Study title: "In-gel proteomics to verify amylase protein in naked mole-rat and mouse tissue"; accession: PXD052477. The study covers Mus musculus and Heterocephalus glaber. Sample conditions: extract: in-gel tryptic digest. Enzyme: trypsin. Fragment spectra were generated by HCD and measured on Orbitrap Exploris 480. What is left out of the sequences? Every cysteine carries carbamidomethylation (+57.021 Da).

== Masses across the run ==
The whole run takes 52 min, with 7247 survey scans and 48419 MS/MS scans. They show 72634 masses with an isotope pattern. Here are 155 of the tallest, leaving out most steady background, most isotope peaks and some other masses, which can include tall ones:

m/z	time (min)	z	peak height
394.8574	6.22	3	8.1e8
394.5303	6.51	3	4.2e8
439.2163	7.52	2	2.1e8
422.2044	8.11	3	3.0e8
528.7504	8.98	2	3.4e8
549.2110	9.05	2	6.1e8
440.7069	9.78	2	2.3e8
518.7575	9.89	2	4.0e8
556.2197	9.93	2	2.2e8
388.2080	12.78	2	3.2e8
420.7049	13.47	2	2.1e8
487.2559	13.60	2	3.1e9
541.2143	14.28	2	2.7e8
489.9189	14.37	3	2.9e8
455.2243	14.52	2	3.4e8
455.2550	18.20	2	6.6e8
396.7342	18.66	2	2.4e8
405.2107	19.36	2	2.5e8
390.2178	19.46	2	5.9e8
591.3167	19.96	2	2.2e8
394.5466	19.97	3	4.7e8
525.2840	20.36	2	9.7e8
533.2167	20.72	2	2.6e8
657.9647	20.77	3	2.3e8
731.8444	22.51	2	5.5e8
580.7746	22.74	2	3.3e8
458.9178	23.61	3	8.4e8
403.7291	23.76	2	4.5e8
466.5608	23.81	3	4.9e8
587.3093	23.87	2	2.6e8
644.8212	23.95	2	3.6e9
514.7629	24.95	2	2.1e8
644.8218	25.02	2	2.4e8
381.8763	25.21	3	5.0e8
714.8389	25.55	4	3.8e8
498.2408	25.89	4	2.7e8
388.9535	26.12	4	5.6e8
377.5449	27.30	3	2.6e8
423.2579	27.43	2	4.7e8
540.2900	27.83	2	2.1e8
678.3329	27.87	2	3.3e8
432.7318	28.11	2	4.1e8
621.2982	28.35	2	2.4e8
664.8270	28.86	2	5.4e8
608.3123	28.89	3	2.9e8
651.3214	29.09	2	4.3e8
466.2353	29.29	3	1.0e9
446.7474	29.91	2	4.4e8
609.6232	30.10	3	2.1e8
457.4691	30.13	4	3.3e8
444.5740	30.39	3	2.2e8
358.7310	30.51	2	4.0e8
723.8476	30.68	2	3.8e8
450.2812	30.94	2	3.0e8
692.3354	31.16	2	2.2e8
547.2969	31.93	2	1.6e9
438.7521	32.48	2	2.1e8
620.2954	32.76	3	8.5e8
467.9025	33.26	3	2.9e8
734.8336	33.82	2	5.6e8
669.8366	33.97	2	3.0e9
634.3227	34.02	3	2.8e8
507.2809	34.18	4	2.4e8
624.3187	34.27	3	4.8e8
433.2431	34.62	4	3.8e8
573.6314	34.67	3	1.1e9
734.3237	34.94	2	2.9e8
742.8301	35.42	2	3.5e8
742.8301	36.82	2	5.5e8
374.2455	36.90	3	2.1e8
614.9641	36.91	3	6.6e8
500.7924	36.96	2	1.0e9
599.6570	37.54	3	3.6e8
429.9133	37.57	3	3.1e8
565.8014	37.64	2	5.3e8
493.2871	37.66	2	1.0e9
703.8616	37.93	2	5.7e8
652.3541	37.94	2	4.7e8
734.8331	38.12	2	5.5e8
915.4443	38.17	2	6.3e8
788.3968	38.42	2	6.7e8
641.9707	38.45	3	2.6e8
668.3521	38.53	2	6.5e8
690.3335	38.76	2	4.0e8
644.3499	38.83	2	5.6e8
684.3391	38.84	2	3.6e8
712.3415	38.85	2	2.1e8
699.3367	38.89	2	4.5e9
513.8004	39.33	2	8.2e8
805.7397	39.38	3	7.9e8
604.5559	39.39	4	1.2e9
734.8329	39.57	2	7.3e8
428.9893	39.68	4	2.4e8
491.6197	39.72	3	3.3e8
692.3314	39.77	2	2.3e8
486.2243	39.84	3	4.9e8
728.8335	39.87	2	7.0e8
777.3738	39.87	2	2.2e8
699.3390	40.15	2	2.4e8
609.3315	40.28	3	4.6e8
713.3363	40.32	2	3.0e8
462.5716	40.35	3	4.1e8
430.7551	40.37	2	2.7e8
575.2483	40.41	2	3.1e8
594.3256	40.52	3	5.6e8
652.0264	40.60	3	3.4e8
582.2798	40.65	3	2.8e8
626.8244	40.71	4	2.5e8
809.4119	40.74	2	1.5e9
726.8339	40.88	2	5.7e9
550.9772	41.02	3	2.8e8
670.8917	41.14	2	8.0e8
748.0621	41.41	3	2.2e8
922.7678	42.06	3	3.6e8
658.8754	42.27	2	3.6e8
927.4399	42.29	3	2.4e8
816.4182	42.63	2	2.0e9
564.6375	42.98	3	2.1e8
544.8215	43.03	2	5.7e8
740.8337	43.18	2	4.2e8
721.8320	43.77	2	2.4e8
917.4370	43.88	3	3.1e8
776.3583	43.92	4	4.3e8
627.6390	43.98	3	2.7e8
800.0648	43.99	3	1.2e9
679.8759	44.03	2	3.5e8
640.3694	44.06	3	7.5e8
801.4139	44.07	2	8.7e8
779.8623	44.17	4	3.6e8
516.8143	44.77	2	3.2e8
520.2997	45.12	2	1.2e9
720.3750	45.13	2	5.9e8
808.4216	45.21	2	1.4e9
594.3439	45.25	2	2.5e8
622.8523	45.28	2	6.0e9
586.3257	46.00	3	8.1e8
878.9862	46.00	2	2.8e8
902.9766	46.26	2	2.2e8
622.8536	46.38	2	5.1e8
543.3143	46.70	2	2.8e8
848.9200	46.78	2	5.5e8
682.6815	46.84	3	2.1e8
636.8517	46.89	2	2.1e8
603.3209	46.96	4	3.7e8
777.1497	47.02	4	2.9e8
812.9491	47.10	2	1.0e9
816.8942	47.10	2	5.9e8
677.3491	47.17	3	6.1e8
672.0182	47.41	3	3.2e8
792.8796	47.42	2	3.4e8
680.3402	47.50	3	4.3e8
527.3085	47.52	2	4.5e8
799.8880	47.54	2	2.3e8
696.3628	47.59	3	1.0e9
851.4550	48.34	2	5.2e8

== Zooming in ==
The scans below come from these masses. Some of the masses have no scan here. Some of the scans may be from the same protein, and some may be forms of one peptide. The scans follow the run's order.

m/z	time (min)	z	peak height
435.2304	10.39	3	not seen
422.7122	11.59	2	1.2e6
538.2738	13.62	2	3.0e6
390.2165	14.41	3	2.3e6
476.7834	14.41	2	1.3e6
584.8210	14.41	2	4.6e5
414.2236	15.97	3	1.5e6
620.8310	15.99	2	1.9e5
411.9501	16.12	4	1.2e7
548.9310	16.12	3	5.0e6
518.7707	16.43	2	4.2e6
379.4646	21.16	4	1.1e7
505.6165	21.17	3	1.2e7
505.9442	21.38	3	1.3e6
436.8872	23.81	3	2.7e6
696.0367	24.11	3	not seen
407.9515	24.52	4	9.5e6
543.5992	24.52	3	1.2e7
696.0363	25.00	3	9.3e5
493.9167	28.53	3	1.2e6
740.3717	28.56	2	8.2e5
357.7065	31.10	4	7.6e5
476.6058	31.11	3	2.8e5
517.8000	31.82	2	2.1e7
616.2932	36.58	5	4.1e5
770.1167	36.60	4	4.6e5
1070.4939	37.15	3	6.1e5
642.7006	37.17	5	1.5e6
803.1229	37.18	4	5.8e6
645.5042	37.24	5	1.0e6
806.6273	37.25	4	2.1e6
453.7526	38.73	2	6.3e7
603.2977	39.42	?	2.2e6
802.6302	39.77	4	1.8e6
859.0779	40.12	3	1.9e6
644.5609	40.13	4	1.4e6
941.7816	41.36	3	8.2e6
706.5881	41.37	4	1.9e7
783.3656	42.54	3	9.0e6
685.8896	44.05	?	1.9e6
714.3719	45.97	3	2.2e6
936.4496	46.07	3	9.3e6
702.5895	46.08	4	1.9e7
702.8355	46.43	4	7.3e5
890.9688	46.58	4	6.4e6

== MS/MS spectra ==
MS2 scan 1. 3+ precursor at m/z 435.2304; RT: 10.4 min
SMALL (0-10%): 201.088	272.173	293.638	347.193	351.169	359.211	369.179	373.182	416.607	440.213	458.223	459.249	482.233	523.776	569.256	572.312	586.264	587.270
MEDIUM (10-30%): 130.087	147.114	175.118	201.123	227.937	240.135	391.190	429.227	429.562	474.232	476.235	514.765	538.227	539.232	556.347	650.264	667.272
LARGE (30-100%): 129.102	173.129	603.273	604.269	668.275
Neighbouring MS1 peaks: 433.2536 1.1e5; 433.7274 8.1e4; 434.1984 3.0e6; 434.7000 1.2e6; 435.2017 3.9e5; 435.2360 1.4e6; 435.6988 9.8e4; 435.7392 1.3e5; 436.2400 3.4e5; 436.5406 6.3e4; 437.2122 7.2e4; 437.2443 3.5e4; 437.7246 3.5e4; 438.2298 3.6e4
Ions assigned: y1-H2O = 129.102 | y1-NH3 = 130.087 | y1 = 147.114 | b2-H2O = 240.135 | y3 = 347.193 | y6 2+ = 359.211 | b3-H2O = 369.179 | prec-H2O 3+ = 429.227 | prec-NH3 3+ = 429.562 | b4-H2O = 440.213 | b4 = 458.223 | y8 2+ = 459.249 | y4 = 476.235 | b9 2+ = 514.765 | y9 2+ = 523.776 | b5-H2O = 569.256 | b5 = 587.270
Sequence: EKEAELKEAEK, probability 0.99
Protein: Septin-11 (Septin11, Q8C1B7, Mus musculus) (or a close relative)

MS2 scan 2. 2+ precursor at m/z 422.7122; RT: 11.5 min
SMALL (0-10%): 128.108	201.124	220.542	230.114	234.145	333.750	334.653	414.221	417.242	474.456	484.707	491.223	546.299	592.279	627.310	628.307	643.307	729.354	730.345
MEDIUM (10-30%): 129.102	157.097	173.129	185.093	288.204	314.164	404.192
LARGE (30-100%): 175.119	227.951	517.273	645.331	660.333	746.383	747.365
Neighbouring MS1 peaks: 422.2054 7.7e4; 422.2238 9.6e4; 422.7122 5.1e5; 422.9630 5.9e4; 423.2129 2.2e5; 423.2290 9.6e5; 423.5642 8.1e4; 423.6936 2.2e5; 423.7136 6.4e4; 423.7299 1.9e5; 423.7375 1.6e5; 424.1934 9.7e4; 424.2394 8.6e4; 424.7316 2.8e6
Ions assigned: a2 = 157.097 | y1 = 175.119 | b2 = 185.093 | y2 = 288.204 | y3 = 417.242 | y5-NH3 = 643.307 | y5 = 660.333 | y6-H2O = 729.354 | y6-NH3 = 730.345 | y6 = 747.365
Sequence: PSNEELR, probability 0.99
Protein: Septin-11 (Septin11, Q8C1B7, Mus musculus)

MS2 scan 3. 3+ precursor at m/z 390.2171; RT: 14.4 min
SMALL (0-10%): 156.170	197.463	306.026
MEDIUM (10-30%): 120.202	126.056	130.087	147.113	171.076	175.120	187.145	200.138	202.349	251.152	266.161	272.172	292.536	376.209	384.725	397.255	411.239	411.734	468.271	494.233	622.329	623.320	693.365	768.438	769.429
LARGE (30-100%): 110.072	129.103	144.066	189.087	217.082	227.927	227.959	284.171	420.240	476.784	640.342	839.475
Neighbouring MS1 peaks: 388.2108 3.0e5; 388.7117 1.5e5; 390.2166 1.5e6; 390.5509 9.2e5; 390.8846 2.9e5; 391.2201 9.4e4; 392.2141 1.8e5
Ions assigned: Imm-H = 110.072 | y1-H2O = 129.103 | y1-NH3 = 130.087 | y1 = 147.113 | a2 = 189.087 | int AK = 200.138 | b2 = 217.082 | int LH = 251.152 | y2-H2O = 266.161 | y2 = 284.171 | y6-NH3 2+ = 376.209 | y6 2+ = 384.725 | y3 = 397.255 | y7-H2O 2+ = 411.239 | y7 2+ = 420.240 | y8-NH3 2+ = 468.271 | y8 2+ = 476.784 | int NELH = 494.233 | y5-H2O = 622.329 | y5-NH3 = 623.320 | y5 = 640.342 | y6 = 768.438 | y7 = 839.475
Sequence: DTIAKNELHK, probability 0.99
Protein: Septin-11 (Septin11, Q8C1B7, Mus musculus)

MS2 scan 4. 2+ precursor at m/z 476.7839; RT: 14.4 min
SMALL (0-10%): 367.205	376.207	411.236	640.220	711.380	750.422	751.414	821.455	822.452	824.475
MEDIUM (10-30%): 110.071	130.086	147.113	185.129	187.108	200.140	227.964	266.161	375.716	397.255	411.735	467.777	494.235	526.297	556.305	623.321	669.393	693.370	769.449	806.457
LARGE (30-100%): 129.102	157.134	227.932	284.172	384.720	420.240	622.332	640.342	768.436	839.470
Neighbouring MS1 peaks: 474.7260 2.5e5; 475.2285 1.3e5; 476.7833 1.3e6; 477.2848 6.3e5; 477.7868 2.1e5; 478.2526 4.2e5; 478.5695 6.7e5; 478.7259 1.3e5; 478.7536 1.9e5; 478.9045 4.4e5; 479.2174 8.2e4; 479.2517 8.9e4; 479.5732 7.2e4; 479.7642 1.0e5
Against scan 3, the neutral mass is about 216.08 Da lighter. The two peak together, so the shorter may have broken off the longer in the ion source. Shared peaks include scan 3's y1, y2, y3, y5, y6, y6 2+, y7 and y7 2+.
Ions assigned: Imm-H = 110.071 | y1-H2O = 129.102 | y1-NH3 = 130.086 | y1 = 147.113 | a2 = 157.134 | b2 = 185.129 | int AK = 200.140 | y2-H2O = 266.161 | y2 = 284.172 | y6-H2O 2+ = 375.716 | y6-NH3 2+ = 376.207 | y6 2+ = 384.720 | y3 = 397.255 | y7-H2O 2+ = 411.236 | y7 2+ = 420.240 | prec-H2O 2+ = 467.777 | int NELH = 494.235 | y4 = 526.297 | b5 = 556.305 | y5-H2O = 622.332 | y5-NH3 = 623.321 | y5 = 640.342 | b6 = 669.393 | y6-H2O = 750.422 | y6-NH3 = 751.414 | y6 = 768.436 | b7 = 806.457 | y7-H2O = 821.455 | y7-NH3 = 822.452 | y7 = 839.470
Sequence: IAKNELHK, probability 0.99
Protein: Septin-11 (Septin11, Q8C1B7, Mus musculus)

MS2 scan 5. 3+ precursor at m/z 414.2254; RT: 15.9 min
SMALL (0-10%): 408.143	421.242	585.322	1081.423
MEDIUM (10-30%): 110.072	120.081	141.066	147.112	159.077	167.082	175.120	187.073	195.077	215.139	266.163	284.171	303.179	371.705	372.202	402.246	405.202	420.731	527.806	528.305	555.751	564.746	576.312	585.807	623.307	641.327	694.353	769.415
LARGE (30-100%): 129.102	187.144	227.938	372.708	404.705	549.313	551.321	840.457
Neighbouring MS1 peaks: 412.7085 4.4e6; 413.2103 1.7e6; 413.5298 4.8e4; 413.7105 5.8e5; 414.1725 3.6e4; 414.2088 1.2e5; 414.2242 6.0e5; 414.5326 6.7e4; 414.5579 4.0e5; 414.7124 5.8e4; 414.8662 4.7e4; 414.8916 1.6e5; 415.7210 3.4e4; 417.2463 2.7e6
Compared with scan 3, the neutral mass is about 72.02 Da heavier. Recurring here: scan 3's y1 and y2. Shifted by that mass, divided by the ion's charge: that scan's y6 to 840.457 (y7 here), y6 2+ to 420.731 (y7 2+ here).
Ions assigned: Imm-H = 110.072 | y1-H2O = 129.102 | y1 = 147.112 | a2 = 159.077 | b2 = 187.073 | y2-H2O = 266.163 | y2 = 284.171 | y7 2+ = 420.731 | y9 2+ = 527.806 | y9 2+ isotope = 528.305 | y10-H2O 2+ = 576.312 | y10 2+ = 585.322 | y5-H2O = 623.307 | y5 = 641.327 | y6 = 769.415 | y7 = 840.457
Sequence: ADTIAKN[Deamidated]ELHK, probability 0.95
Protein: Septin-11 (Septin11, Q8C1B7, Mus musculus)

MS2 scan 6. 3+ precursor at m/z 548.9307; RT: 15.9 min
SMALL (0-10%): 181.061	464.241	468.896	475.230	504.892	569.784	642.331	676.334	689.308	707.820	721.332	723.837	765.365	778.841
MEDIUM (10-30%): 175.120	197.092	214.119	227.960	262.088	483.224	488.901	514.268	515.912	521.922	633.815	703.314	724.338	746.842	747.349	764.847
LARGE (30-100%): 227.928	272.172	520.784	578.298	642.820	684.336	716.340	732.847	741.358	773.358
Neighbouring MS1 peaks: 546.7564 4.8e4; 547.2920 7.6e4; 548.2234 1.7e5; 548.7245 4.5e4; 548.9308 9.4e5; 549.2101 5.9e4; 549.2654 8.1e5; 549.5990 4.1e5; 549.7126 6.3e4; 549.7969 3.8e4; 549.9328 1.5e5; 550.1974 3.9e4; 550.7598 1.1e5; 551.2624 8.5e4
Ions assigned: y1 = 175.120 | b2-NH3 = 197.092 | b2 = 214.119 | int NM[Oxidation] = 262.088 | y7 2+ = 464.241 | y8 2+ = 520.784 | y9-NH3 2+ = 569.784 | y9 2+ = 578.298 | y10-H2O 2+ = 633.815 | y5 = 642.331 | y10 2+ = 642.820 | y11-CH4SO 2+ = 684.336 | y11-NH3 2+ = 707.820 | y11 2+ = 716.340 | y12-CH4SO 2+ = 741.358 | y12-NH3 2+ = 764.847 | y12 2+ = 773.358
Sequence: VNM[Oxidation]EDLREQTHTR, probability 0.99
Protein: Septin-11 (Septin11, Q8C1B7, Mus musculus)

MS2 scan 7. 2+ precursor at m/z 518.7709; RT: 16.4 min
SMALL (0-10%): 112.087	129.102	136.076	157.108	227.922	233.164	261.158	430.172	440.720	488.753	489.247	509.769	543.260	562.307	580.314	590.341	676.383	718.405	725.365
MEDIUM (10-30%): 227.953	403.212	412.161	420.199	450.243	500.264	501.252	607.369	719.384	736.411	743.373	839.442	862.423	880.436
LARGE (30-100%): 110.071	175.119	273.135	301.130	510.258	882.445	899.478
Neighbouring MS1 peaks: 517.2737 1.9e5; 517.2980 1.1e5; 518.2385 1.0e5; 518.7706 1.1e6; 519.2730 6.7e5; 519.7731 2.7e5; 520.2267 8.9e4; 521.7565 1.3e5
Ions assigned: Imm-H = 110.071 | Imm-R-NH3 = 112.087 | Imm-Y = 136.076 | y1-H2O = 157.108 | y1 = 175.119 | a2 = 273.135 | b2 = 301.130 | b3-H2O = 412.161 | b3 = 430.172 | y6 2+ = 450.243 | prec-H2O 2+ = 509.769 | prec-NH3 2+ = 510.258 | b4 = 543.260 | y4-NH3 = 590.341 | y4 = 607.369 | y5-H2O = 718.405 | y5-NH3 = 719.384 | y5 = 736.411 | b6 = 862.423 | y6-NH3 = 882.445 | y6 = 899.478
Sequence: HYELYRR, probability 0.99
Protein: Septin-11 (Septin11, Q8C1B7, Mus musculus) (or a close relative)

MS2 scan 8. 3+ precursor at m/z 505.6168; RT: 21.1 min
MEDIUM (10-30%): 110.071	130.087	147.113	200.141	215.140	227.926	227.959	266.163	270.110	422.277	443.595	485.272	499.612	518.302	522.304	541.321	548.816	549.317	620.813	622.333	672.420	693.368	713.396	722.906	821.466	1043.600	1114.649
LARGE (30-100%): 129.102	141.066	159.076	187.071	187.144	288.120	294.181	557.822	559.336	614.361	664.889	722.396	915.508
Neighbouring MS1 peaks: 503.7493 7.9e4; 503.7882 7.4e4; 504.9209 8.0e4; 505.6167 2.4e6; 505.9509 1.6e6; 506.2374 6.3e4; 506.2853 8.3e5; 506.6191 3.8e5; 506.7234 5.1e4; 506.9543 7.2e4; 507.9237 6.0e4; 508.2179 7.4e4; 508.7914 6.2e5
Compared with scan 5, this peptide measures about 274.17 Da heavier. The peaks in common include scan 5's b2 and y1. Shifted by that mass, divided by the ion's charge: that scan's y5 to 915.508 (y7 here), y6 to 1043.600 (y8 here), y7 2+ to 557.822 (y9 2+ here), y9 2+ to 664.889 (y11 2+ here), y10 2+ to 722.396 (y12 2+ here).
Ions assigned: Imm-H = 110.071 | y1-H2O = 129.102 | y1-NH3 = 130.087 | y1 = 147.113 | a2 = 159.076 | b2 = 187.071 | int TI-CO = 187.144 | int AK = 200.141 | int TI = 215.140 | int HK = 266.163 | b3-H2O = 270.110 | b3 = 288.120 | y2 = 294.181 | y3 = 422.277 | y11 3+ = 443.595 | int KNEL = 485.272 | prec-H2O 3+ = 499.612 | y8 2+ = 522.304 | y9-H2O 2+ = 548.816 | y9-H2O 2+ isotope = 549.317 | y9 2+ = 557.822 | y4 = 559.336 | y10 2+ = 614.361 | y11 2+ = 664.889 | y5 = 672.420 | y12-H2O 2+ = 713.396 | y12 2+ = 722.396 | y7 = 915.508 | y8 = 1043.600
Sequence: ADTIAKNELHKFK, probability 0.99
Protein: Septin-11 (Septin11, Q8C1B7, Mus musculus)

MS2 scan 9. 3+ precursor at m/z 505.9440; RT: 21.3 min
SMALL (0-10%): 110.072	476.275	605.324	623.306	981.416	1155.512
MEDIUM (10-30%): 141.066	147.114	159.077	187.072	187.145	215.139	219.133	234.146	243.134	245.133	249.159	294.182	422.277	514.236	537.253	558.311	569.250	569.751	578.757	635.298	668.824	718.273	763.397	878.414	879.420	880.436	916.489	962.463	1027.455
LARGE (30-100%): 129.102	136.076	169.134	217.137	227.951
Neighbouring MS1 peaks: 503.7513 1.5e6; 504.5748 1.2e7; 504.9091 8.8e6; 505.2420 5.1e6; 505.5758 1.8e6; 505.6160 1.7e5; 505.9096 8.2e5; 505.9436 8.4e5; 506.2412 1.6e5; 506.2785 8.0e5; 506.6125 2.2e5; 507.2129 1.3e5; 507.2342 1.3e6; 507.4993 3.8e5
Compared with scan 8, this peptide measures about 0.98 Da heavier. Shared peaks include that scan's b2, y1, y2 and y3. Shifted by that mass, divided by the ion's charge: that scan's y7 to 916.489, y9 2+ to 558.311.
Ions assigned: Imm-H = 110.072 | y1-H2O = 129.102 | y1 = 147.114 | a2 = 159.077 | b2 = 187.072 | y2 = 294.182 | y3 = 422.277 | y9 2+ = 558.311 | y7 = 916.489
Sequence: ADTIAKN[Deamidated]ELHKFK, probability 0.85
Protein: Septin-11 (Septin11, Q8C1B7, Mus musculus)

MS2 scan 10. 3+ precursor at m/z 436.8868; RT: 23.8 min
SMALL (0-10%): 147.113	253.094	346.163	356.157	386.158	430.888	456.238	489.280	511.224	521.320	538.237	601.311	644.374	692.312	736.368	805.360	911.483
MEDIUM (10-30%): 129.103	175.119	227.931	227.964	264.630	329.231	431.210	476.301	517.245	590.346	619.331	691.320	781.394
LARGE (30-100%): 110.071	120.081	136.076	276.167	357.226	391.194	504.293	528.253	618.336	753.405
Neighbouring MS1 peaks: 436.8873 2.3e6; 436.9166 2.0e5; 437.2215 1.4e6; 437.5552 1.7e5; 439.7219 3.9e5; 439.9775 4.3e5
Ions assigned: Imm-H = 110.071 | Imm-F = 120.081 | Imm-Y = 136.076 | y1 = 175.119 | int HD = 253.094 | y4 2+ = 264.630 | y2 = 276.167 | a3 = 329.231 | y5 2+ = 346.163 | b3 = 357.226 | y3 = 391.194 | prec-H2O 3+ = 430.888 | prec-NH3 3+ = 431.210 | a4 = 476.301 | b4 = 504.293 | y4-NH3 = 511.224 | b8 2+ = 517.245 | y4 = 528.253 | a5 = 590.346 | b5-NH3 = 601.311 | b5 = 618.336 | y5 = 691.320 | a6 = 753.405 | b6 = 781.394 | y6 = 805.360
Sequence: RSLFNYHDTR, probability 0.99
Protein: Septin-11 (Septin11, Q8C1B7, Mus musculus)

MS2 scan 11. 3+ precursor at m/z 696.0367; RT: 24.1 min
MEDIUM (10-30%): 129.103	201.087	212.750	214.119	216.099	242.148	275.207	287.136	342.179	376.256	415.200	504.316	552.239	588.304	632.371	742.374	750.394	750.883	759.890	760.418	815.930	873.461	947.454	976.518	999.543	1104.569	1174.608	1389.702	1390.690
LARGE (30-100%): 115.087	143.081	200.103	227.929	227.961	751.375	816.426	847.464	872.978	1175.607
Ions assigned: a2 = 115.087 | y1-H2O = 129.103 | b2 = 143.081 | int AQ = 200.103 | b3 = 214.119 | int QS = 216.099 | int QL = 242.148 | y2 = 275.207 | int SQA = 287.136 | b4 = 342.179 | y3 = 376.256 | y4 = 504.316 | y11 2+ = 588.304 | y5 = 632.371 | y14-H2O 2+ = 750.883 | y14-NH3 2+ = 751.375 | y14 2+ = 759.890 | y7 = 760.418 | y15 2+ = 816.426 | y8 = 847.464 | y16 2+ = 872.978 | y9 = 976.518 | y10 = 1104.569 | y11 = 1175.607 | y13 = 1390.690
Sequence: AAAQLLQSQAQQ[Deamidated]SGAQQTKK, probability 0.85 or AAAQLLQSQAQ[Deamidated]QSGAQQTKK, probability 0.15
The fragments leave the site open.
Protein: Septin-11 (Septin11, Q8C1B7, Mus musculus)

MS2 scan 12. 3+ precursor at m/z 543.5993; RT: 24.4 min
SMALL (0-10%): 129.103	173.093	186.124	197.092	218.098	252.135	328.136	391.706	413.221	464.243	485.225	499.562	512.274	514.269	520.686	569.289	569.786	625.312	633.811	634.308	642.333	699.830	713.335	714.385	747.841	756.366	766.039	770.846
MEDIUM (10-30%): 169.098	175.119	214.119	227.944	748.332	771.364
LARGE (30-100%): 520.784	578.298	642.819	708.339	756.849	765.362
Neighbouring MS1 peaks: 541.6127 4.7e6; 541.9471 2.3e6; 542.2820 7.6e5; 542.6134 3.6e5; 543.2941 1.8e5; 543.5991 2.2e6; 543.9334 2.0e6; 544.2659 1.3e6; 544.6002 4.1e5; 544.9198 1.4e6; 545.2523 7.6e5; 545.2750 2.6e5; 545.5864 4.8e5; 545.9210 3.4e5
Relative to scan 6, this peptide measures about 15.99 Da lighter. The peaks in common include scan 6's b2, y1, y5, y7 2+, y8 2+, y9 2+ and y10 2+. Shifted by that mass, divided by the ion's charge: scan 6's y11 2+ to 708.339, y12 2+ to 765.362.
Ions assigned: y1 = 175.119 | a2 = 186.124 | b2-NH3 = 197.092 | b2 = 214.119 | b3-NH3 = 328.136 | y3 = 413.221 | y7 2+ = 464.243 | b8-H2O 2+ = 485.225 | y8-NH3 2+ = 512.274 | y4 = 514.269 | y8 2+ = 520.784 | y9-H2O 2+ = 569.289 | y9-NH3 2+ = 569.786 | y9 2+ = 578.298 | y5-NH3 = 625.312 | y10-H2O 2+ = 633.811 | y10-NH3 2+ = 634.308 | y5 = 642.333 | y10 2+ = 642.819 | y11-NH3 2+ = 699.830 | y11 2+ = 708.339 | y12-NH3 2+ = 756.849 | y12 2+ = 765.362
Sequence: VNMEDLREQTHTR, probability 0.99
Protein: Septin-11 (Septin11, Q8C1B7, Mus musculus)

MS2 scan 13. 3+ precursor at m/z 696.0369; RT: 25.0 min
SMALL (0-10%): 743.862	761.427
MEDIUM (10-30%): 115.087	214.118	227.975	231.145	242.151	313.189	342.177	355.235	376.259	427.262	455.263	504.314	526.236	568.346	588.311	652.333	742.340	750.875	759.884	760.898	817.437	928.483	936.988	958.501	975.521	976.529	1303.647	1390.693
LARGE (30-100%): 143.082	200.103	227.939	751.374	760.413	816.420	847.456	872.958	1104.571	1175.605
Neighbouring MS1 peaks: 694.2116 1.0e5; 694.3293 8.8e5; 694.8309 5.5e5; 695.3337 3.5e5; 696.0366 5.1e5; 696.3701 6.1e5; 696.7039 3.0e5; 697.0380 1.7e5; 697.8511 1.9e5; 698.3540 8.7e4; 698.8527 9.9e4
Same precursor as scan 11. A modification may sit on another residue here, which would move the fragments between the two sites. Shared peaks include scan 11's y8, y10, y11, y11 2+, y13, y14 2+, y15 2+ and y16 2+.
Ions assigned: a2 = 115.087 | b2 = 143.082 | int AQ = 200.103 | b3 = 214.118 | int QL = 242.151 | int AQL = 313.189 | b4 = 342.177 | int QLL = 355.235 | y3 = 376.259 | b5 = 455.263 | y4 = 504.314 | b6 = 568.346 | y11 2+ = 588.311 | y12 2+ = 652.333 | y14-H2O 2+ = 750.875 | y14-NH3 2+ = 751.374 | y14 2+ = 759.884 | y15 2+ = 816.420 | y8 = 847.456 | y16 2+ = 872.958 | y17-NH3 2+ = 928.483 | y17 2+ = 936.988 | y9-NH3 = 958.501 | y9 = 975.521 | y9 isotope = 976.529 | y10 = 1104.571 | y11 = 1175.605 | y12 = 1303.647 | y13 = 1390.693
Sequence: AAAQLLQSQAQ[Deamidated]QSGAQQTKK, probability 0.98
Protein: Septin-11 (Septin11, Q8C1B7, Mus musculus)

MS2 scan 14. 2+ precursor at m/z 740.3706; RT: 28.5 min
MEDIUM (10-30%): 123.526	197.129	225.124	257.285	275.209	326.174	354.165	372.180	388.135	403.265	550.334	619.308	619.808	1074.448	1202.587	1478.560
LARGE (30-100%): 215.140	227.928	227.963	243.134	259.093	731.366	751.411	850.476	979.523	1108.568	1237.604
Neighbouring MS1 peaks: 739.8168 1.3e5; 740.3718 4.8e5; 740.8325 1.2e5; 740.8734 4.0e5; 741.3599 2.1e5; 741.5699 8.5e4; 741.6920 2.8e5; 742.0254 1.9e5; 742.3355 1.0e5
Ions assigned: a2 = 215.140 | b2-H2O = 225.124 | b2 = 243.134 | int EE = 259.093 | y2 = 275.209 | b3-H2O = 354.165 | b3 = 372.180 | int EEE = 388.135 | y3 = 403.265 | y4 = 550.334 | y10 2+ = 619.308 | y10 2+ isotope = 619.808 | prec-H2O 2+ = 731.366 | y6 = 751.411 | y7 = 850.476 | y8 = 979.523 | y9 = 1108.568 | y10 = 1237.604
Sequence: ELEEEVSNFQKK, probability 0.99
Protein: Septin-11 (Septin11, Q8C1B7, Mus musculus)

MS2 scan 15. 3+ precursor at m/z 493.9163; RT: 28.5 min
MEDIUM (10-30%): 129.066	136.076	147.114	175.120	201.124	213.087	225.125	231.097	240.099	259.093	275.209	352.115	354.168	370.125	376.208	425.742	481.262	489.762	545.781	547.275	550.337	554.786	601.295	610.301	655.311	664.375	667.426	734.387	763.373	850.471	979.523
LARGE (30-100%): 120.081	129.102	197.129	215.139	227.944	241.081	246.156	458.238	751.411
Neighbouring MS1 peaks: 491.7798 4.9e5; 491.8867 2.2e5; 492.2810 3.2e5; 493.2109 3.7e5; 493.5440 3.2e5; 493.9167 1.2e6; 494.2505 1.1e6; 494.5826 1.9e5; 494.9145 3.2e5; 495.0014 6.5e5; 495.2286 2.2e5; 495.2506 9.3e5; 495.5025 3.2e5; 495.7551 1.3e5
The same neutral mass as scan 14, in a different charge state and at about the same time. Shared peaks include that scan's y2, y4, y6, y7 and y8.
Ions assigned: Imm-F = 120.081 | y1-H2O = 129.102 | y1 = 147.114 | a2 = 215.139 | b2-H2O = 225.125 | int EE-CO = 231.097 | int EE-H2O = 241.081 | int EE = 259.093 | y2 = 275.209 | b3-H2O = 354.168 | y6 2+ = 376.208 | y7 2+ = 425.742 | y8-H2O 2+ = 481.262 | y9-H2O 2+ = 545.781 | y4 = 550.337 | y9 2+ = 554.786 | y10-H2O 2+ = 610.301 | y5 = 664.375 | y6-NH3 = 734.387 | y6 = 751.411 | y7 = 850.471 | y8 = 979.523
Sequence: ELEEEVSNFQKK, probability 0.99
Protein: Septin-11 (Septin11, Q8C1B7, Mus musculus)

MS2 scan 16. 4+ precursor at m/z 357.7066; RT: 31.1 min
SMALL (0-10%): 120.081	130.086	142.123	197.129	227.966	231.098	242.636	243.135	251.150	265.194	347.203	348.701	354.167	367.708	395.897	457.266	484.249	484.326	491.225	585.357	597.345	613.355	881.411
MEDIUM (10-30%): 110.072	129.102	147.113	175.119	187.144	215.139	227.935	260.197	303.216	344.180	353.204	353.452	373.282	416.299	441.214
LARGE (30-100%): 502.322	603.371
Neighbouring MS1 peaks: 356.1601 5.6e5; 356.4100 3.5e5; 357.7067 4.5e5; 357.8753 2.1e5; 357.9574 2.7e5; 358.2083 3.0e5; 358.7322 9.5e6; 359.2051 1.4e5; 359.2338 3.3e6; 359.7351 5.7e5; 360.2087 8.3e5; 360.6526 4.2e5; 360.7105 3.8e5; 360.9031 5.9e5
Ions assigned: Imm-H = 110.072 | Imm-F = 120.081 | y1 = 175.119 | a2 = 215.139 | b2 = 243.135 | y4 2+ = 265.194 | y2 = 303.216 | prec-H2O 4+ = 353.204 | prec-NH3 4+ = 353.452 | y9 3+ = 395.897 | y3 = 416.299 | b7-H2O 2+ = 441.214 | b4-H2O = 491.225 | b7-H2O = 881.411
Sequence: ELHEKFDLLKR, probability 0.99
Protein: Septin-11 (Septin11, Q8C1B7, Mus musculus)

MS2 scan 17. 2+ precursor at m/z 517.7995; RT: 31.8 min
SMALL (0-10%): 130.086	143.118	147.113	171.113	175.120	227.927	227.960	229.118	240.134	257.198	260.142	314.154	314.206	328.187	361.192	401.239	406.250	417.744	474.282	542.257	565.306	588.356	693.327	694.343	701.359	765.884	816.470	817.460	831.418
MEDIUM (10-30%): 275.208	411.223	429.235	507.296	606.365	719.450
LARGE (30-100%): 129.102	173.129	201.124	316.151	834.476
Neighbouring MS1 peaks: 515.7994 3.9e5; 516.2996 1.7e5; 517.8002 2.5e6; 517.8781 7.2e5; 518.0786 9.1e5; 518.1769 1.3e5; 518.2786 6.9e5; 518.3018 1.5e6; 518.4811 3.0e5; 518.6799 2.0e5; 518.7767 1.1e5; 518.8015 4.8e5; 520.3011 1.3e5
Ions assigned: y1-H2O = 129.102 | y1-NH3 = 130.086 | y1 = 147.113 | a2 = 173.129 | b2 = 201.124 | int LD = 229.118 | y2-H2O = 257.198 | int MK = 260.142 | y2 = 275.208 | int LVT = 314.206 | b3 = 316.151 | int DLV = 328.187 | int TMK = 361.192 | a4 = 401.239 | y3 = 406.250 | b4-H2O = 411.223 | y7 2+ = 417.744 | b4 = 429.235 | y8 2+ = 474.282 | y4 = 507.296 | y5-H2O = 588.356 | y5 = 606.365 | y6 = 719.450 | y7-H2O = 816.470 | y7 = 834.476
Sequence: SLDLVTMKK, probability 0.99
Protein: Septin-11 (Septin11, Q8C1B7, Mus musculus) (or a close relative)

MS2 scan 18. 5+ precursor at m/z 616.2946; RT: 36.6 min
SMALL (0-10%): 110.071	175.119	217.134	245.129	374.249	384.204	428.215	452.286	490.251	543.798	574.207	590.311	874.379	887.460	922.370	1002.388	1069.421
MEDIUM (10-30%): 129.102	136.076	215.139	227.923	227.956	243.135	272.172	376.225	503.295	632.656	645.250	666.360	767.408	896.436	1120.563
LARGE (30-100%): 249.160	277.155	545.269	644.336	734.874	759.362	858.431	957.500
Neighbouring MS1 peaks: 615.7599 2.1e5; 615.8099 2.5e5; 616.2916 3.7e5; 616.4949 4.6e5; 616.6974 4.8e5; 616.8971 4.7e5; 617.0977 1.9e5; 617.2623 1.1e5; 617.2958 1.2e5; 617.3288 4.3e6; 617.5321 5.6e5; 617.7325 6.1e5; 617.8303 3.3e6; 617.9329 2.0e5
Ions assigned: Imm-Y = 136.076 | y1 = 175.119 | a2 = 215.139 | b2 = 243.135 | y3 = 374.249 | y6 2+ = 384.204 | int PDSK = 428.215 | y12 3+ = 490.251 | y4 = 503.295 | y16 3+ = 632.656 | y5 = 666.360 | y12 2+ = 734.874 | y6 = 767.408 | y7 = 896.436 | y9-NH3 = 1120.563
Sequence: LEEM[Oxidation]GFKDTDPDSKPFSLQETYEAKR, probability 0.90
Protein: Septin-11 (Septin11, Q8C1B7, Mus musculus) (or a close relative)

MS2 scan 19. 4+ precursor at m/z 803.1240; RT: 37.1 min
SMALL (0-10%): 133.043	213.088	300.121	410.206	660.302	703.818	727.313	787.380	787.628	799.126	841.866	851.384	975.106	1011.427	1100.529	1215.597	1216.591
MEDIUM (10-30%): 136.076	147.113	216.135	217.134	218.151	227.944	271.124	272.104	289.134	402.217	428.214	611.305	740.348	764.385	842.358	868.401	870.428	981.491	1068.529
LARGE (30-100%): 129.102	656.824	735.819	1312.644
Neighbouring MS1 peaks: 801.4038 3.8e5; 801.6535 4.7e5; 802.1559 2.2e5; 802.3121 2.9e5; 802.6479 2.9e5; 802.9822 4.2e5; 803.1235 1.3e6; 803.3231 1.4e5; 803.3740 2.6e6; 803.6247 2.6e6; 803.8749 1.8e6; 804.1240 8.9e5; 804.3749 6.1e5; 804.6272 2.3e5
Ions assigned: y1-H2O = 129.102 | a1 = 133.043 | Imm-Y = 136.076 | y1 = 147.113 | int DP = 213.088 | int SK = 216.135 | y2 = 218.151 | b2-H2O = 271.124 | b2-NH3 = 272.104 | b2 = 289.134 | int PDS = 300.121 | b3 = 402.217 | int PDSK = 428.214 | y5 = 611.305 | y11 2+ = 656.824 | b5 = 660.302 | b12-NH3 2+ = 727.313 | b12 2+ = 735.819 | y6 = 740.348 | y13 2+ = 764.385 | b14 2+ = 841.866 | y7-NH3 = 851.384 | y7 = 868.401 | y15 2+ = 870.428 | y8 = 981.491 | b8 = 1011.427 | y9 = 1068.529 | y10 = 1215.597 | y10 isotope = 1216.591 | y11 = 1312.644
Sequence: CKLEEM[Oxidation]GFKDTDPDSKPFSLQETYEAK, probability 0.99
Protein: Septin-11 (Septin11, Q8C1B7, Mus musculus) (or a close relative)

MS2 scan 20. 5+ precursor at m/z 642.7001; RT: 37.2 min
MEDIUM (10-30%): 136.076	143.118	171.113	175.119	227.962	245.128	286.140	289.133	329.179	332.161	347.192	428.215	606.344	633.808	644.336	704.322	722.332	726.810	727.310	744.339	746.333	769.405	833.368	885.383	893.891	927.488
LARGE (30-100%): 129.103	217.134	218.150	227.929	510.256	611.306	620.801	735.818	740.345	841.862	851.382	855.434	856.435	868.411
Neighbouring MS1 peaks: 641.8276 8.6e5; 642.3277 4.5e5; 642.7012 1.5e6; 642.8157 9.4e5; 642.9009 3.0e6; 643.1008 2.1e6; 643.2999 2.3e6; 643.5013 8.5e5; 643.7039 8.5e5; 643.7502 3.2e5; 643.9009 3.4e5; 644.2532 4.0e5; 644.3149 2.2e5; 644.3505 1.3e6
Same neutral mass as scan 19, at another charge and at about the same time. Shared peaks include that scan's b2, b12 2+, b14 2+, y2, y5, y6 and y7.
Ions assigned: y1-H2O = 129.103 | Imm-Y = 136.076 | int PF-CO = 217.134 | y2 = 218.150 | int PF = 245.128 | b2 = 289.133 | y3-H2O = 329.179 | int PFS = 332.161 | y3 = 347.192 | int PDSK = 428.215 | y4 = 510.256 | y5 = 611.306 | y6-H2O = 722.332 | b12-H2O 2+ = 726.810 | b12-NH3 2+ = 727.310 | b12 2+ = 735.818 | y6 = 740.345 | b14 2+ = 841.862 | y7-NH3 = 851.382 | y7 = 868.411 | b15 2+ = 885.383
Sequence: CKLEEM[Oxidation]GFKDTDPDSKPFSLQETYEAK, probability 0.90
Protein: Septin-11 (Septin11, Q8C1B7, Mus musculus) (or a close relative)

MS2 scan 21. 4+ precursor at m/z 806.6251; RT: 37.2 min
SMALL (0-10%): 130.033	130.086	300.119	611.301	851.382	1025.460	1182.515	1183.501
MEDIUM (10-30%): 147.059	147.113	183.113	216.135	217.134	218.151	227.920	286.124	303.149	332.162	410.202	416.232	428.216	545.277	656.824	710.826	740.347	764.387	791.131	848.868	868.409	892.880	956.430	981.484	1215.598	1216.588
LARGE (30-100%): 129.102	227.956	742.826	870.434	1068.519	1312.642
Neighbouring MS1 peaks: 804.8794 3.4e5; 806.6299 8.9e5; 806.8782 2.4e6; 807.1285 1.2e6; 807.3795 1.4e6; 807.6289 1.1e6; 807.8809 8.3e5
Compared with scan 19, the neutral mass is about 14.00 Da heavier. Shared peaks include scan 19's y7, y8, y9, y10, y11, y11 2+, y13 2+ and y15 2+. Shifted by that mass, divided by the ion's charge: scan 19's b3 to 416.232, b12 2+ to 742.826, b14 2+ to 848.868.
Ions assigned: y1-H2O = 129.102 | y1-NH3 = 130.086 | y1 = 147.113 | int SK = 216.135 | y2 = 218.151 | b2-NH3 = 286.124 | int PDS = 300.119 | b2 = 303.149 | int PFS = 332.162 | b3 = 416.232 | int PDSK = 428.216 | b4 = 545.277 | y5 = 611.301 | y11 2+ = 656.824 | y6 = 740.347 | b12 2+ = 742.826 | y13 2+ = 764.387 | b14 2+ = 848.868 | y7-NH3 = 851.382 | y7 = 868.409 | y15 2+ = 870.434 | b16 2+ = 956.430 | y8 = 981.484 | b8 = 1025.460 | y9 = 1068.519 | y10 = 1215.598 | y11 = 1312.642
Sequence: CK[Methyl]LEEM[Oxidation]GFKDTDPDSKPFSLQETYEAK, probability 0.90
Protein: Septin-11 (Septin11, Q8C1B7, Mus musculus) (or a close relative)

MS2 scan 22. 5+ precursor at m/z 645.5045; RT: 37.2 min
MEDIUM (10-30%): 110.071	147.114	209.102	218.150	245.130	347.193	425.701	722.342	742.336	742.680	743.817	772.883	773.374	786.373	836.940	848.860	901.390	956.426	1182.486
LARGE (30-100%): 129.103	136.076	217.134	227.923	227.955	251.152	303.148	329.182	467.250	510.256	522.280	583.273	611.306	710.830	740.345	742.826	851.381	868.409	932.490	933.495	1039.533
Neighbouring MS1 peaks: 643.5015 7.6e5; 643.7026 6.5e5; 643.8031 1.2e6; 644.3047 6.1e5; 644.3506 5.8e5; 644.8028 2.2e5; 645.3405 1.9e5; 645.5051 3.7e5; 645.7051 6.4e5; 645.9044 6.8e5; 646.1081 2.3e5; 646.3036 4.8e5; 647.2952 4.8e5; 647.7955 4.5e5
Ions assigned: y1-H2O = 129.103 | Imm-Y = 136.076 | y1 = 147.114 | int PF-CO = 217.134 | y2 = 218.150 | int PF = 245.130 | b2 = 303.148 | y3-H2O = 329.182 | y3 = 347.193 | y7-H2O 2+ = 425.701 | y4 = 510.256 | y5 = 611.306 | y6-H2O = 722.342 | y6 = 740.345 | b12 2+ = 742.826 | b14 2+ = 848.860 | y7-NH3 = 851.381 | y7 = 868.409 | b16 2+ = 956.426
Sequence: CK[Methyl]LEEM[Oxidation]GFKDTDPDSKPFSLQETYEAK, probability 0.30
Protein: Septin-11 (Septin11, Q8C1B7, Mus musculus) (or a close relative), if the peptide is right

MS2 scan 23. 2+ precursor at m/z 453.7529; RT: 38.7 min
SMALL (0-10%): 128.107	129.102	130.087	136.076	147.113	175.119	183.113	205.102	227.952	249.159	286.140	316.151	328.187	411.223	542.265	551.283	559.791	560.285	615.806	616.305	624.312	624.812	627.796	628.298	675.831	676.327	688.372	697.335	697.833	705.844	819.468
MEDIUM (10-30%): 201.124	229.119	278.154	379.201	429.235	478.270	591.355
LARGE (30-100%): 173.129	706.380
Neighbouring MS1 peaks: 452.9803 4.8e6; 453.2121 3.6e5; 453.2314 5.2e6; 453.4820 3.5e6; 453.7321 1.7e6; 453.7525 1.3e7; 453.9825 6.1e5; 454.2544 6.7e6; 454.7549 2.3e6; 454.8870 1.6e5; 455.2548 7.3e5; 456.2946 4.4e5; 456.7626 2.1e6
Against scan 17, this peptide measures about 128.09 Da lighter. Shared peaks include that scan's b2, b3, b4 and y1. Moved by the same mass: that scan's y3 to 278.154 (y2 here), y4 to 379.201 (y3 here), y5 to 478.270 (y4 here), y6 to 591.355 (y5 here), y7 to 706.380 (y6 here).
Ions assigned: y1-H2O = 129.102 | y1-NH3 = 130.087 | y1 = 147.113 | a2 = 173.129 | b2-H2O = 183.113 | b2 = 201.124 | int LD = 229.119 | y2 = 278.154 | b3 = 316.151 | int DLV = 328.187 | y3 = 379.201 | b4-H2O = 411.223 | b4 = 429.235 | y4 = 478.270 | y5 = 591.355 | y6-H2O = 688.372 | y6 = 706.380 | y7 = 819.468
Sequence: SLDLVTMK, probability 0.99
Protein: Septin-11 (Septin11, Q8C1B7, Mus musculus) (or a close relative)

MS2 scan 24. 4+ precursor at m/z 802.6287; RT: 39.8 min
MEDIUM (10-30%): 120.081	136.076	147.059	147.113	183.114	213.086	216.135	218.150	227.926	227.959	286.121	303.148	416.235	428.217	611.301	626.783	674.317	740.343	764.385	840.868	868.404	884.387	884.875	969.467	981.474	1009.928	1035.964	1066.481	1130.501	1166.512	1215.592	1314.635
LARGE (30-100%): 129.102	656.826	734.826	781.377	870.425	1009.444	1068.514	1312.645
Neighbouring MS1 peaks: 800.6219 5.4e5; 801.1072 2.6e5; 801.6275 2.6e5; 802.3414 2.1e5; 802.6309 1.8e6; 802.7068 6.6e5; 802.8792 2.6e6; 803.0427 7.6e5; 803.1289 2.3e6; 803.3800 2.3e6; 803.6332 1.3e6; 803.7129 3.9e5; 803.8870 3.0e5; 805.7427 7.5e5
Against scan 21, this peptide measures about 15.99 Da lighter. The peaks in common include that scan's y7, y8, y9, y10, y11, y11 2+, y13 2+ and y15 2+. Moved by the same mass, divided by the ion's charge: scan 21's b12 2+ to 734.826, b14 2+ to 840.868.
Ions assigned: Imm-F = 120.081 | y1-H2O = 129.102 | Imm-Y = 136.076 | y1 = 147.113 | int DP = 213.086 | int SK = 216.135 | y2 = 218.150 | b2-NH3 = 286.121 | b2 = 303.148 | b3 = 416.235 | y5 = 611.301 | b10 2+ = 626.783 | y11 2+ = 656.826 | b5 = 674.317 | b12 2+ = 734.826 | y6 = 740.343 | y13 2+ = 764.385 | b14 2+ = 840.868 | y7 = 868.404 | y15 2+ = 870.425 | b15 2+ = 884.387 | y17-H2O 2+ = 969.467 | y8 = 981.474 | b8 = 1009.444 | y18 2+ = 1035.964 | y9 = 1068.514 | y10 = 1215.592 | y11 = 1312.645
Sequence: CK[Methyl]LEEMGFKDTDPDSKPFSLQETYEAK, probability 0.90
Protein: Septin-11 (Septin11, Q8C1B7, Mus musculus) (or a close relative)

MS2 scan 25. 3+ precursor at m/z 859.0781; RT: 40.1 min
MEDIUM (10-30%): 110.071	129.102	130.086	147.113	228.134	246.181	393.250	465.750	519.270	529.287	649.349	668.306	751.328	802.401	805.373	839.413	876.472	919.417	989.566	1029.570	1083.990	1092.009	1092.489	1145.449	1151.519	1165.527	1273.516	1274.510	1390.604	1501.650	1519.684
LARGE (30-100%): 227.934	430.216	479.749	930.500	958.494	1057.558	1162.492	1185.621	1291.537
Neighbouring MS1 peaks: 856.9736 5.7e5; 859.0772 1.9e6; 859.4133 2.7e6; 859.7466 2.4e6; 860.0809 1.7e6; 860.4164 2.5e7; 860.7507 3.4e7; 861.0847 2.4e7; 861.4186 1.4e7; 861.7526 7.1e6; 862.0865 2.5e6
Ions assigned: Imm-H = 110.071 | y1-H2O = 129.102 | y1-NH3 = 130.086 | y1 = 147.113 | int VQ = 228.134 | y2 = 246.181 | y3 = 393.250 | b7 2+ = 430.216 | b8 2+ = 479.749 | b4 = 519.270 | b9 2+ = 529.287 | y5 = 668.306 | y12-NH3 2+ = 751.328 | b6 = 802.401 | y6 = 805.373 | y7 = 919.417 | a8 = 930.500 | b8 = 958.494 | a9 = 1029.570 | b9 = 1057.558 | b18 2+ = 1092.009 | y9 = 1162.492 | b19 2+ = 1165.527 | b10 = 1185.621 | y10-H2O = 1273.516 | y10-NH3 = 1274.510 | y10 = 1291.537 | y11 = 1390.604 | y12-NH3 = 1501.650
Sequence: ARQYPWGVVQVENENHCDFVK, probability 0.99
Protein: Septin-11 (Septin11, Q8C1B7, Mus musculus) (or a close relative)

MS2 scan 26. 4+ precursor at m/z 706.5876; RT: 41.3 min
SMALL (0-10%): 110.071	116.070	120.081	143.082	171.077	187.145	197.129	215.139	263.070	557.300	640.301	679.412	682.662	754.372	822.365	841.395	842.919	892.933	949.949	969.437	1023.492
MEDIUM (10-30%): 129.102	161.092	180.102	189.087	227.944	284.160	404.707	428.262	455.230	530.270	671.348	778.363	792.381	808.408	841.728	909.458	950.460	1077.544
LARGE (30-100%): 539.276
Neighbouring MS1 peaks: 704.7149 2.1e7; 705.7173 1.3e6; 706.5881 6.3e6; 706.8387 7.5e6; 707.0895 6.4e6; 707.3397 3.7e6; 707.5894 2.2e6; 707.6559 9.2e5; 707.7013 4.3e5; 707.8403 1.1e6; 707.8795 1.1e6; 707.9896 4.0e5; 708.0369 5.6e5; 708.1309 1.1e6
Ions assigned: Imm-H = 110.071 | Imm-F = 120.081 | a2 = 161.092 | b2-H2O = 171.077 | int TL-CO = 187.145 | b2 = 189.087 | int TL-H2O = 197.129 | int TL = 215.139 | int M[Oxidation]D = 263.070 | b3-H2O = 284.160 | y7 2+ = 404.707 | y4 = 428.262 | y8 2+ = 455.230 | y10-H2O 2+ = 530.270 | y10 2+ = 539.276 | y5 = 557.300 | y12 2+ = 640.301 | y6 = 671.348 | y18 3+ = 682.662 | b7 = 778.363 | y21 3+ = 792.381 | y7 = 808.408 | y22 3+ = 841.395 | y22 3+ isotope = 841.728 | y16 2+ = 892.933 | y8 = 909.458 | y17 2+ = 949.949 | y18 2+ = 1023.492 | y10 = 1077.544
Sequence: STLM[Oxidation]DTLFNTKFESDPATHNEPGVR, probability 0.99
Protein: Septin-11 (Septin11, Q8C1B7, Mus musculus)

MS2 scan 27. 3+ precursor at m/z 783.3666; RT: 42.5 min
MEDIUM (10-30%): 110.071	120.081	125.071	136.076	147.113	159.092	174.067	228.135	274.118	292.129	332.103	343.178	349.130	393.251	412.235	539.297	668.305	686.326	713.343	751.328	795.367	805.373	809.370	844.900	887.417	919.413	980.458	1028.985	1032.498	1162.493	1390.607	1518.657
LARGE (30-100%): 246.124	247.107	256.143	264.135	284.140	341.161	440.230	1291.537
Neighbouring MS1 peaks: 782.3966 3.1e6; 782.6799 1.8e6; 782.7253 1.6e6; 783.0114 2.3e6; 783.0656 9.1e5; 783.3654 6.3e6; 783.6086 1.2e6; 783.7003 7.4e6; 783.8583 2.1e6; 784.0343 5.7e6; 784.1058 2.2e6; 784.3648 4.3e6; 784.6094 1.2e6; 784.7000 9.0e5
Relative to scan 25, the neutral mass is about 227.13 Da lighter. Recurring here: scan 25's y1, y3, y5, y6, y7, y9, y10 and y11. Moved by the same mass: scan 25's b4 to 292.129 (b2 here).
Ions assigned: Imm-H = 110.071 | Imm-F = 120.081 | Imm-Y = 136.076 | y1 = 147.113 | Imm-W = 159.092 | int VQ = 228.135 | int PW-CO = 256.143 | a2 = 264.135 | b2-H2O = 274.118 | int PW = 284.140 | b2 = 292.129 | int PWG = 341.161 | int WGV = 343.178 | y3 = 393.251 | int PWGV = 440.230 | int PWGVV = 539.297 | y5 = 668.305 | y17 3+ = 686.326 | b6-H2O = 713.343 | y12-NH3 2+ = 751.328 | y6 = 805.373 | y13 2+ = 809.370 | y15 2+ = 887.417 | y7 = 919.413 | y16 2+ = 980.458 | y17 2+ = 1028.985 | y9 = 1162.493 | y10 = 1291.537 | y11 = 1390.607 | y12 = 1518.657
Sequence: QYPWGVVQVENENHCDFVK, probability 0.99
Protein: Septin-11 (Septin11, Q8C1B7, Mus musculus) (or a close relative)

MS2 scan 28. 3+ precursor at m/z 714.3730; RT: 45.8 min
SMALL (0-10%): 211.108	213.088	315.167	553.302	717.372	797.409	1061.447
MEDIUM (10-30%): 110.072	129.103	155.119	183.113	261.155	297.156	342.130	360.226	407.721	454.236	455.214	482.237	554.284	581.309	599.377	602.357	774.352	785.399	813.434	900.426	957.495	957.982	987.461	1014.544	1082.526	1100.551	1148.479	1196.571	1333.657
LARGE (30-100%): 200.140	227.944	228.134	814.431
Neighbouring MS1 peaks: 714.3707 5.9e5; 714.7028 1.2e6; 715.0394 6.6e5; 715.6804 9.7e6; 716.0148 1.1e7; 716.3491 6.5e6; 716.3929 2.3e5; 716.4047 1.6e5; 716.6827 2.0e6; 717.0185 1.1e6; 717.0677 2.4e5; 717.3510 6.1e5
Ions assigned: Imm-H = 110.072 | y1-H2O = 129.103 | a2 = 200.140 | b2-NH3 = 211.108 | int PD = 213.088 | b2 = 228.134 | y2 = 261.155 | b3-H2O = 297.156 | b3 = 315.167 | int PDQ[Deamidated] = 342.130 | y3 = 360.226 | y7 2+ = 407.721 | int LPDQ[Deamidated] = 455.214 | b6-H2O = 554.284 | y5 = 602.357 | y6 = 717.372 | y14 2+ = 785.399 | y7-NH3 = 797.409 | y7 = 814.431 | y18 2+ = 957.495 | y9 = 1014.544 | b12-H2O = 1196.571 | y12 = 1333.657
Sequence: NLSLSGHVGFDSLPDQ[Deamidated]LVNK, probability 0.85
Protein: Septin-11 (Septin11, Q8C1B7, Mus musculus)

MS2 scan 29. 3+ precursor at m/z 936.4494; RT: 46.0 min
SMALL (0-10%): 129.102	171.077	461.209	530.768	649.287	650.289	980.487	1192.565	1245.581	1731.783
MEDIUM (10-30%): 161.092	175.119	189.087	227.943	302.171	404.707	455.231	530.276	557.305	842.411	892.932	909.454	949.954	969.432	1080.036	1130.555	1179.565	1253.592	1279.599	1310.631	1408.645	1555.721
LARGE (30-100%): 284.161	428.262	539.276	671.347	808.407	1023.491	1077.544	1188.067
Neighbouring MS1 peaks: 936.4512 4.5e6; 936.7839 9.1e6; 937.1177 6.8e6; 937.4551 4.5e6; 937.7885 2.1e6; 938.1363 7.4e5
Compared with scan 26, the neutral mass is about 15.99 Da lighter. The peaks in common include that scan's y5, y6, y7, y7 2+, y8 2+, y10, y10 2+ and y16 2+.
Ions assigned: a2 = 161.092 | b2-H2O = 171.077 | y1 = 175.119 | b2 = 189.087 | b3-H2O = 284.161 | b3 = 302.171 | y7 2+ = 404.707 | y4 = 428.262 | y8 2+ = 455.231 | int TLMD = 461.209 | y10-H2O 2+ = 530.276 | y10 2+ = 539.276 | y5 = 557.305 | b6 = 649.287 | int PATHNE = 650.289 | y6 = 671.347 | y7 = 808.407 | y15 2+ = 842.411 | y16 2+ = 892.932 | b17 2+ = 949.954 | y9 = 980.487 | b9 = 1023.491 | y10 = 1077.544 | y19 2+ = 1080.036 | y20 2+ = 1130.555 | y21-NH3 2+ = 1179.565 | y21 2+ = 1188.067 | y11 = 1192.565 | y22 2+ = 1253.592 | y12 = 1279.599 | y13 = 1408.645 | y14 = 1555.721
Sequence: STLMDTLFNTKFESDPATHNEPGVR, probability 0.99
Protein: Septin-11 (Septin11, Q8C1B7, Mus musculus)

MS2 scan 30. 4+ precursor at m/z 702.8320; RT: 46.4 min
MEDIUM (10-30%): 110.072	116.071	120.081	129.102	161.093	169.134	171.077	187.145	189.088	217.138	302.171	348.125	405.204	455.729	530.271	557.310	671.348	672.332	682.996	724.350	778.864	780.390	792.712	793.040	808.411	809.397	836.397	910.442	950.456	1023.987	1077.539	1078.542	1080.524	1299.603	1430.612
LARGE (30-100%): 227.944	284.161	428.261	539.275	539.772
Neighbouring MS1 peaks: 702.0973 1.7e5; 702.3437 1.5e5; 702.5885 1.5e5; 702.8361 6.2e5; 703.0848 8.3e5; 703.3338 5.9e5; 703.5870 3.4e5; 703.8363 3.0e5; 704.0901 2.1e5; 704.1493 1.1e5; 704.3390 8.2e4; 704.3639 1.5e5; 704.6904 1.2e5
Relative to scan 29, this peptide measures about 0.97 Da heavier. Recurring here: scan 29's b2, b3, y4 and y5. Shifted by that mass, divided by the ion's charge: scan 29's y6 to 672.332, y7 to 809.397, y7 2+ to 405.204, y8 2+ to 455.729, y10 2+ to 539.772.
Ions assigned: Imm-H = 110.072 | Imm-F = 120.081 | a2 = 161.093 | b2-H2O = 171.077 | b2 = 189.088 | b3-H2O = 284.161 | b3 = 302.171 | int MDT = 348.125 | y7 2+ = 405.204 | y4 = 428.261 | y8 2+ = 455.729 | y10 2+ = 539.772 | y5 = 557.310 | y6 = 672.332 | y18 3+ = 682.996 | y14 2+ = 778.864 | y21 3+ = 792.712 | y21 3+ isotope = 793.040 | b14 2+ = 808.411 | y7 = 809.397 | y22 3+ = 836.397 | y8 = 910.442 | y17 2+ = 950.456 | y18 2+ = 1023.987 | y10 = 1078.542 | y19 2+ = 1080.524
Sequence: STLMDTLFNTKFESDPATHN[Deamidated]EPGVR, probability 0.98
Protein: Septin-11 (Septin11, Q8C1B7, Mus musculus)

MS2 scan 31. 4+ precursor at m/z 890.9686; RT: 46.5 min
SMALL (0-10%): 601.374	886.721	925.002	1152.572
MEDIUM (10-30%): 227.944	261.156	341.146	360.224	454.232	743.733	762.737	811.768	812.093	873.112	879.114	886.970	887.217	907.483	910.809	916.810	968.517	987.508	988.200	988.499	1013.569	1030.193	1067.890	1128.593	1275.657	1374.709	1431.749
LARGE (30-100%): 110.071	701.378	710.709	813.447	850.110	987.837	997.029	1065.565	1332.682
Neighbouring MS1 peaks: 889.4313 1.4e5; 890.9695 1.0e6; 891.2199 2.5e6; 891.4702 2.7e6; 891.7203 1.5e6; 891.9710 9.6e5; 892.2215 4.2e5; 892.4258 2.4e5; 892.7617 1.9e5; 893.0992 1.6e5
Ions assigned: Imm-H = 110.071 | y2 = 261.156 | int PDQ = 341.146 | y3 = 360.224 | int LPDQ = 454.232 | y5 = 601.374 | b20 3+ = 710.709 | b21 3+ = 743.733 | b22 3+ = 762.737 | b23 3+ = 811.768 | y7 = 813.447 | b24 3+ = 850.110 | b25 3+ = 879.114 | prec-NH3 4+ = 886.721 | prec-NH3 4+ isotope = 886.970 | prec-NH3 4+ 2nd isotope = 887.217 | b26 3+ = 916.810 | b17 2+ = 925.002 | b18 2+ = 968.517 | b28 3+ = 987.508 | b28 3+ isotope = 987.837 | b19 2+ = 997.029 | y9 = 1013.569 | b29 3+ = 1030.193 | b20 2+ = 1065.565 | b30 3+ = 1067.890 | y10 = 1128.593 | b11 = 1152.572 | y11 = 1275.657 | y12 = 1332.682 | b26 2+ = 1374.709 | y13 = 1431.749
Sequence: [Acetyl]-AVAVGRPSNEELRNLSLSGHVGFDSLPDQLVNK, probability 0.90
Protein: Septin-11 (Septin11, Q8C1B7, Mus musculus)

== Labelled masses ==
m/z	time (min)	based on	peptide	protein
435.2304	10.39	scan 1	EKEAELKEAEK	Septin11 (or a close relative)
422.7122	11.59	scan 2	PSNEELR	Septin11
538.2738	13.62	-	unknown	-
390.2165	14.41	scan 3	DTIAKNELHK	Septin11
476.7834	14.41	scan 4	IAKNELHK	Septin11
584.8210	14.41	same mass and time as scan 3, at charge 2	DTIAKNELHK	Septin11
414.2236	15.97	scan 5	ADTIAKN[Deamidated]ELHK	Septin11
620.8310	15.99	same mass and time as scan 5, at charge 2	ADTIAKN[Deamidated]ELHK	Septin11
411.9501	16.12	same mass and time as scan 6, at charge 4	VNM[Oxidation]EDLREQTHTR	Septin11
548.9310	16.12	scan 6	VNM[Oxidation]EDLREQTHTR	Septin11
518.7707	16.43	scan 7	HYELYRR	Septin11 (or a close relative)
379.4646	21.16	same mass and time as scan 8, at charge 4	ADTIAKNELHKFK	Septin11
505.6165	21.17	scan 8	ADTIAKNELHKFK	Septin11
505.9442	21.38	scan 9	ADTIAKN[Deamidated]ELHKFK	Septin11
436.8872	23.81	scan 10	RSLFNYHDTR	Septin11
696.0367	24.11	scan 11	AAAQLLQSQAQQ[Deamidated]SGAQQTKK (site uncertain)	Septin11
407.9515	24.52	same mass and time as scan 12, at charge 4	VNMEDLREQTHTR	Septin11
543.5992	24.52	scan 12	VNMEDLREQTHTR	Septin11
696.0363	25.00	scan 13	AAAQLLQSQAQ[Deamidated]QSGAQQTKK	Septin11
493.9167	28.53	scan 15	ELEEEVSNFQKK	Septin11
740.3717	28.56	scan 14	ELEEEVSNFQKK	Septin11
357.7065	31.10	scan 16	ELHEKFDLLKR	Septin11
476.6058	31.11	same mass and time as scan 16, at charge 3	ELHEKFDLLKR	Septin11
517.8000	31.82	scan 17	SLDLVTMKK	Septin11 (or a close relative)
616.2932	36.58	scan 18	LEEM[Oxidation]GFKDTDPDSKPFSLQETYEAKR	Septin11 (or a close relative)
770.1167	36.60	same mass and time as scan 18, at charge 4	LEEM[Oxidation]GFKDTDPDSKPFSLQETYEAKR	Septin11 (or a close relative)
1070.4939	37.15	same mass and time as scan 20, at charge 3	CKLEEM[Oxidation]GFKDTDPDSKPFSLQETYEAK	Septin11 (or a close relative)
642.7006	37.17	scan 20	CKLEEM[Oxidation]GFKDTDPDSKPFSLQETYEAK	Septin11 (or a close relative)
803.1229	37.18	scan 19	CKLEEM[Oxidation]GFKDTDPDSKPFSLQETYEAK	Septin11 (or a close relative)
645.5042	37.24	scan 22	CK[Methyl]LEEM[Oxidation]GFKDTDPDSKPFSLQETYEAK (only a guess)	Septin11 (or a close relative), if the peptide is right
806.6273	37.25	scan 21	CK[Methyl]LEEM[Oxidation]GFKDTDPDSKPFSLQETYEAK	Septin11 (or a close relative)
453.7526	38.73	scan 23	SLDLVTMK	Septin11 (or a close relative)
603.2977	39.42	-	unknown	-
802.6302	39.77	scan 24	CK[Methyl]LEEMGFKDTDPDSKPFSLQETYEAK	Septin11 (or a close relative)
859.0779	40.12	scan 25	ARQYPWGVVQVENENHCDFVK	Septin11 (or a close relative)
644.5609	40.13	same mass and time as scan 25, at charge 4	ARQYPWGVVQVENENHCDFVK	Septin11 (or a close relative)
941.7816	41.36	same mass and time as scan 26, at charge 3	STLM[Oxidation]DTLFNTKFESDPATHNEPGVR	Septin11
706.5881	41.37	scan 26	STLM[Oxidation]DTLFNTKFESDPATHNEPGVR	Septin11
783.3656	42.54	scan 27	QYPWGVVQVENENHCDFVK	Septin11 (or a close relative)
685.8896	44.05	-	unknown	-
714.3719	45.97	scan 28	NLSLSGHVGFDSLPDQ[Deamidated]LVNK	Septin11
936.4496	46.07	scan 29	STLMDTLFNTKFESDPATHNEPGVR	Septin11
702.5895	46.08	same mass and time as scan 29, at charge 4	STLMDTLFNTKFESDPATHNEPGVR	Septin11
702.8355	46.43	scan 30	STLMDTLFNTKFESDPATHN[Deamidated]EPGVR	Septin11
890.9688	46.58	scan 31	[Acetyl]-AVAVGRPSNEELRNLSLSGHVGFDSLPDQLVNK	Septin11

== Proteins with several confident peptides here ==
- Scans 1, 2, 3, 4, 5, 6, 7, 8, 9, 10, 11, 12, 13, 14, 15, 16, 17, 18, 19, 20, 21, 23, 24, 25, 26, 27, 28, 29, 30 and 31: 21 peptides of Septin-11 (Septin11, Q8C1B7, Mus musculus). These scans cover residues 2-34, 55-79, 137-146, 163-171, 185-197, 252-272, 280-327, 351-372, 387-398 and 400-419 of its 431 residues. 8 of the peptides could also come from a close relative. Scan 22 may belong here too.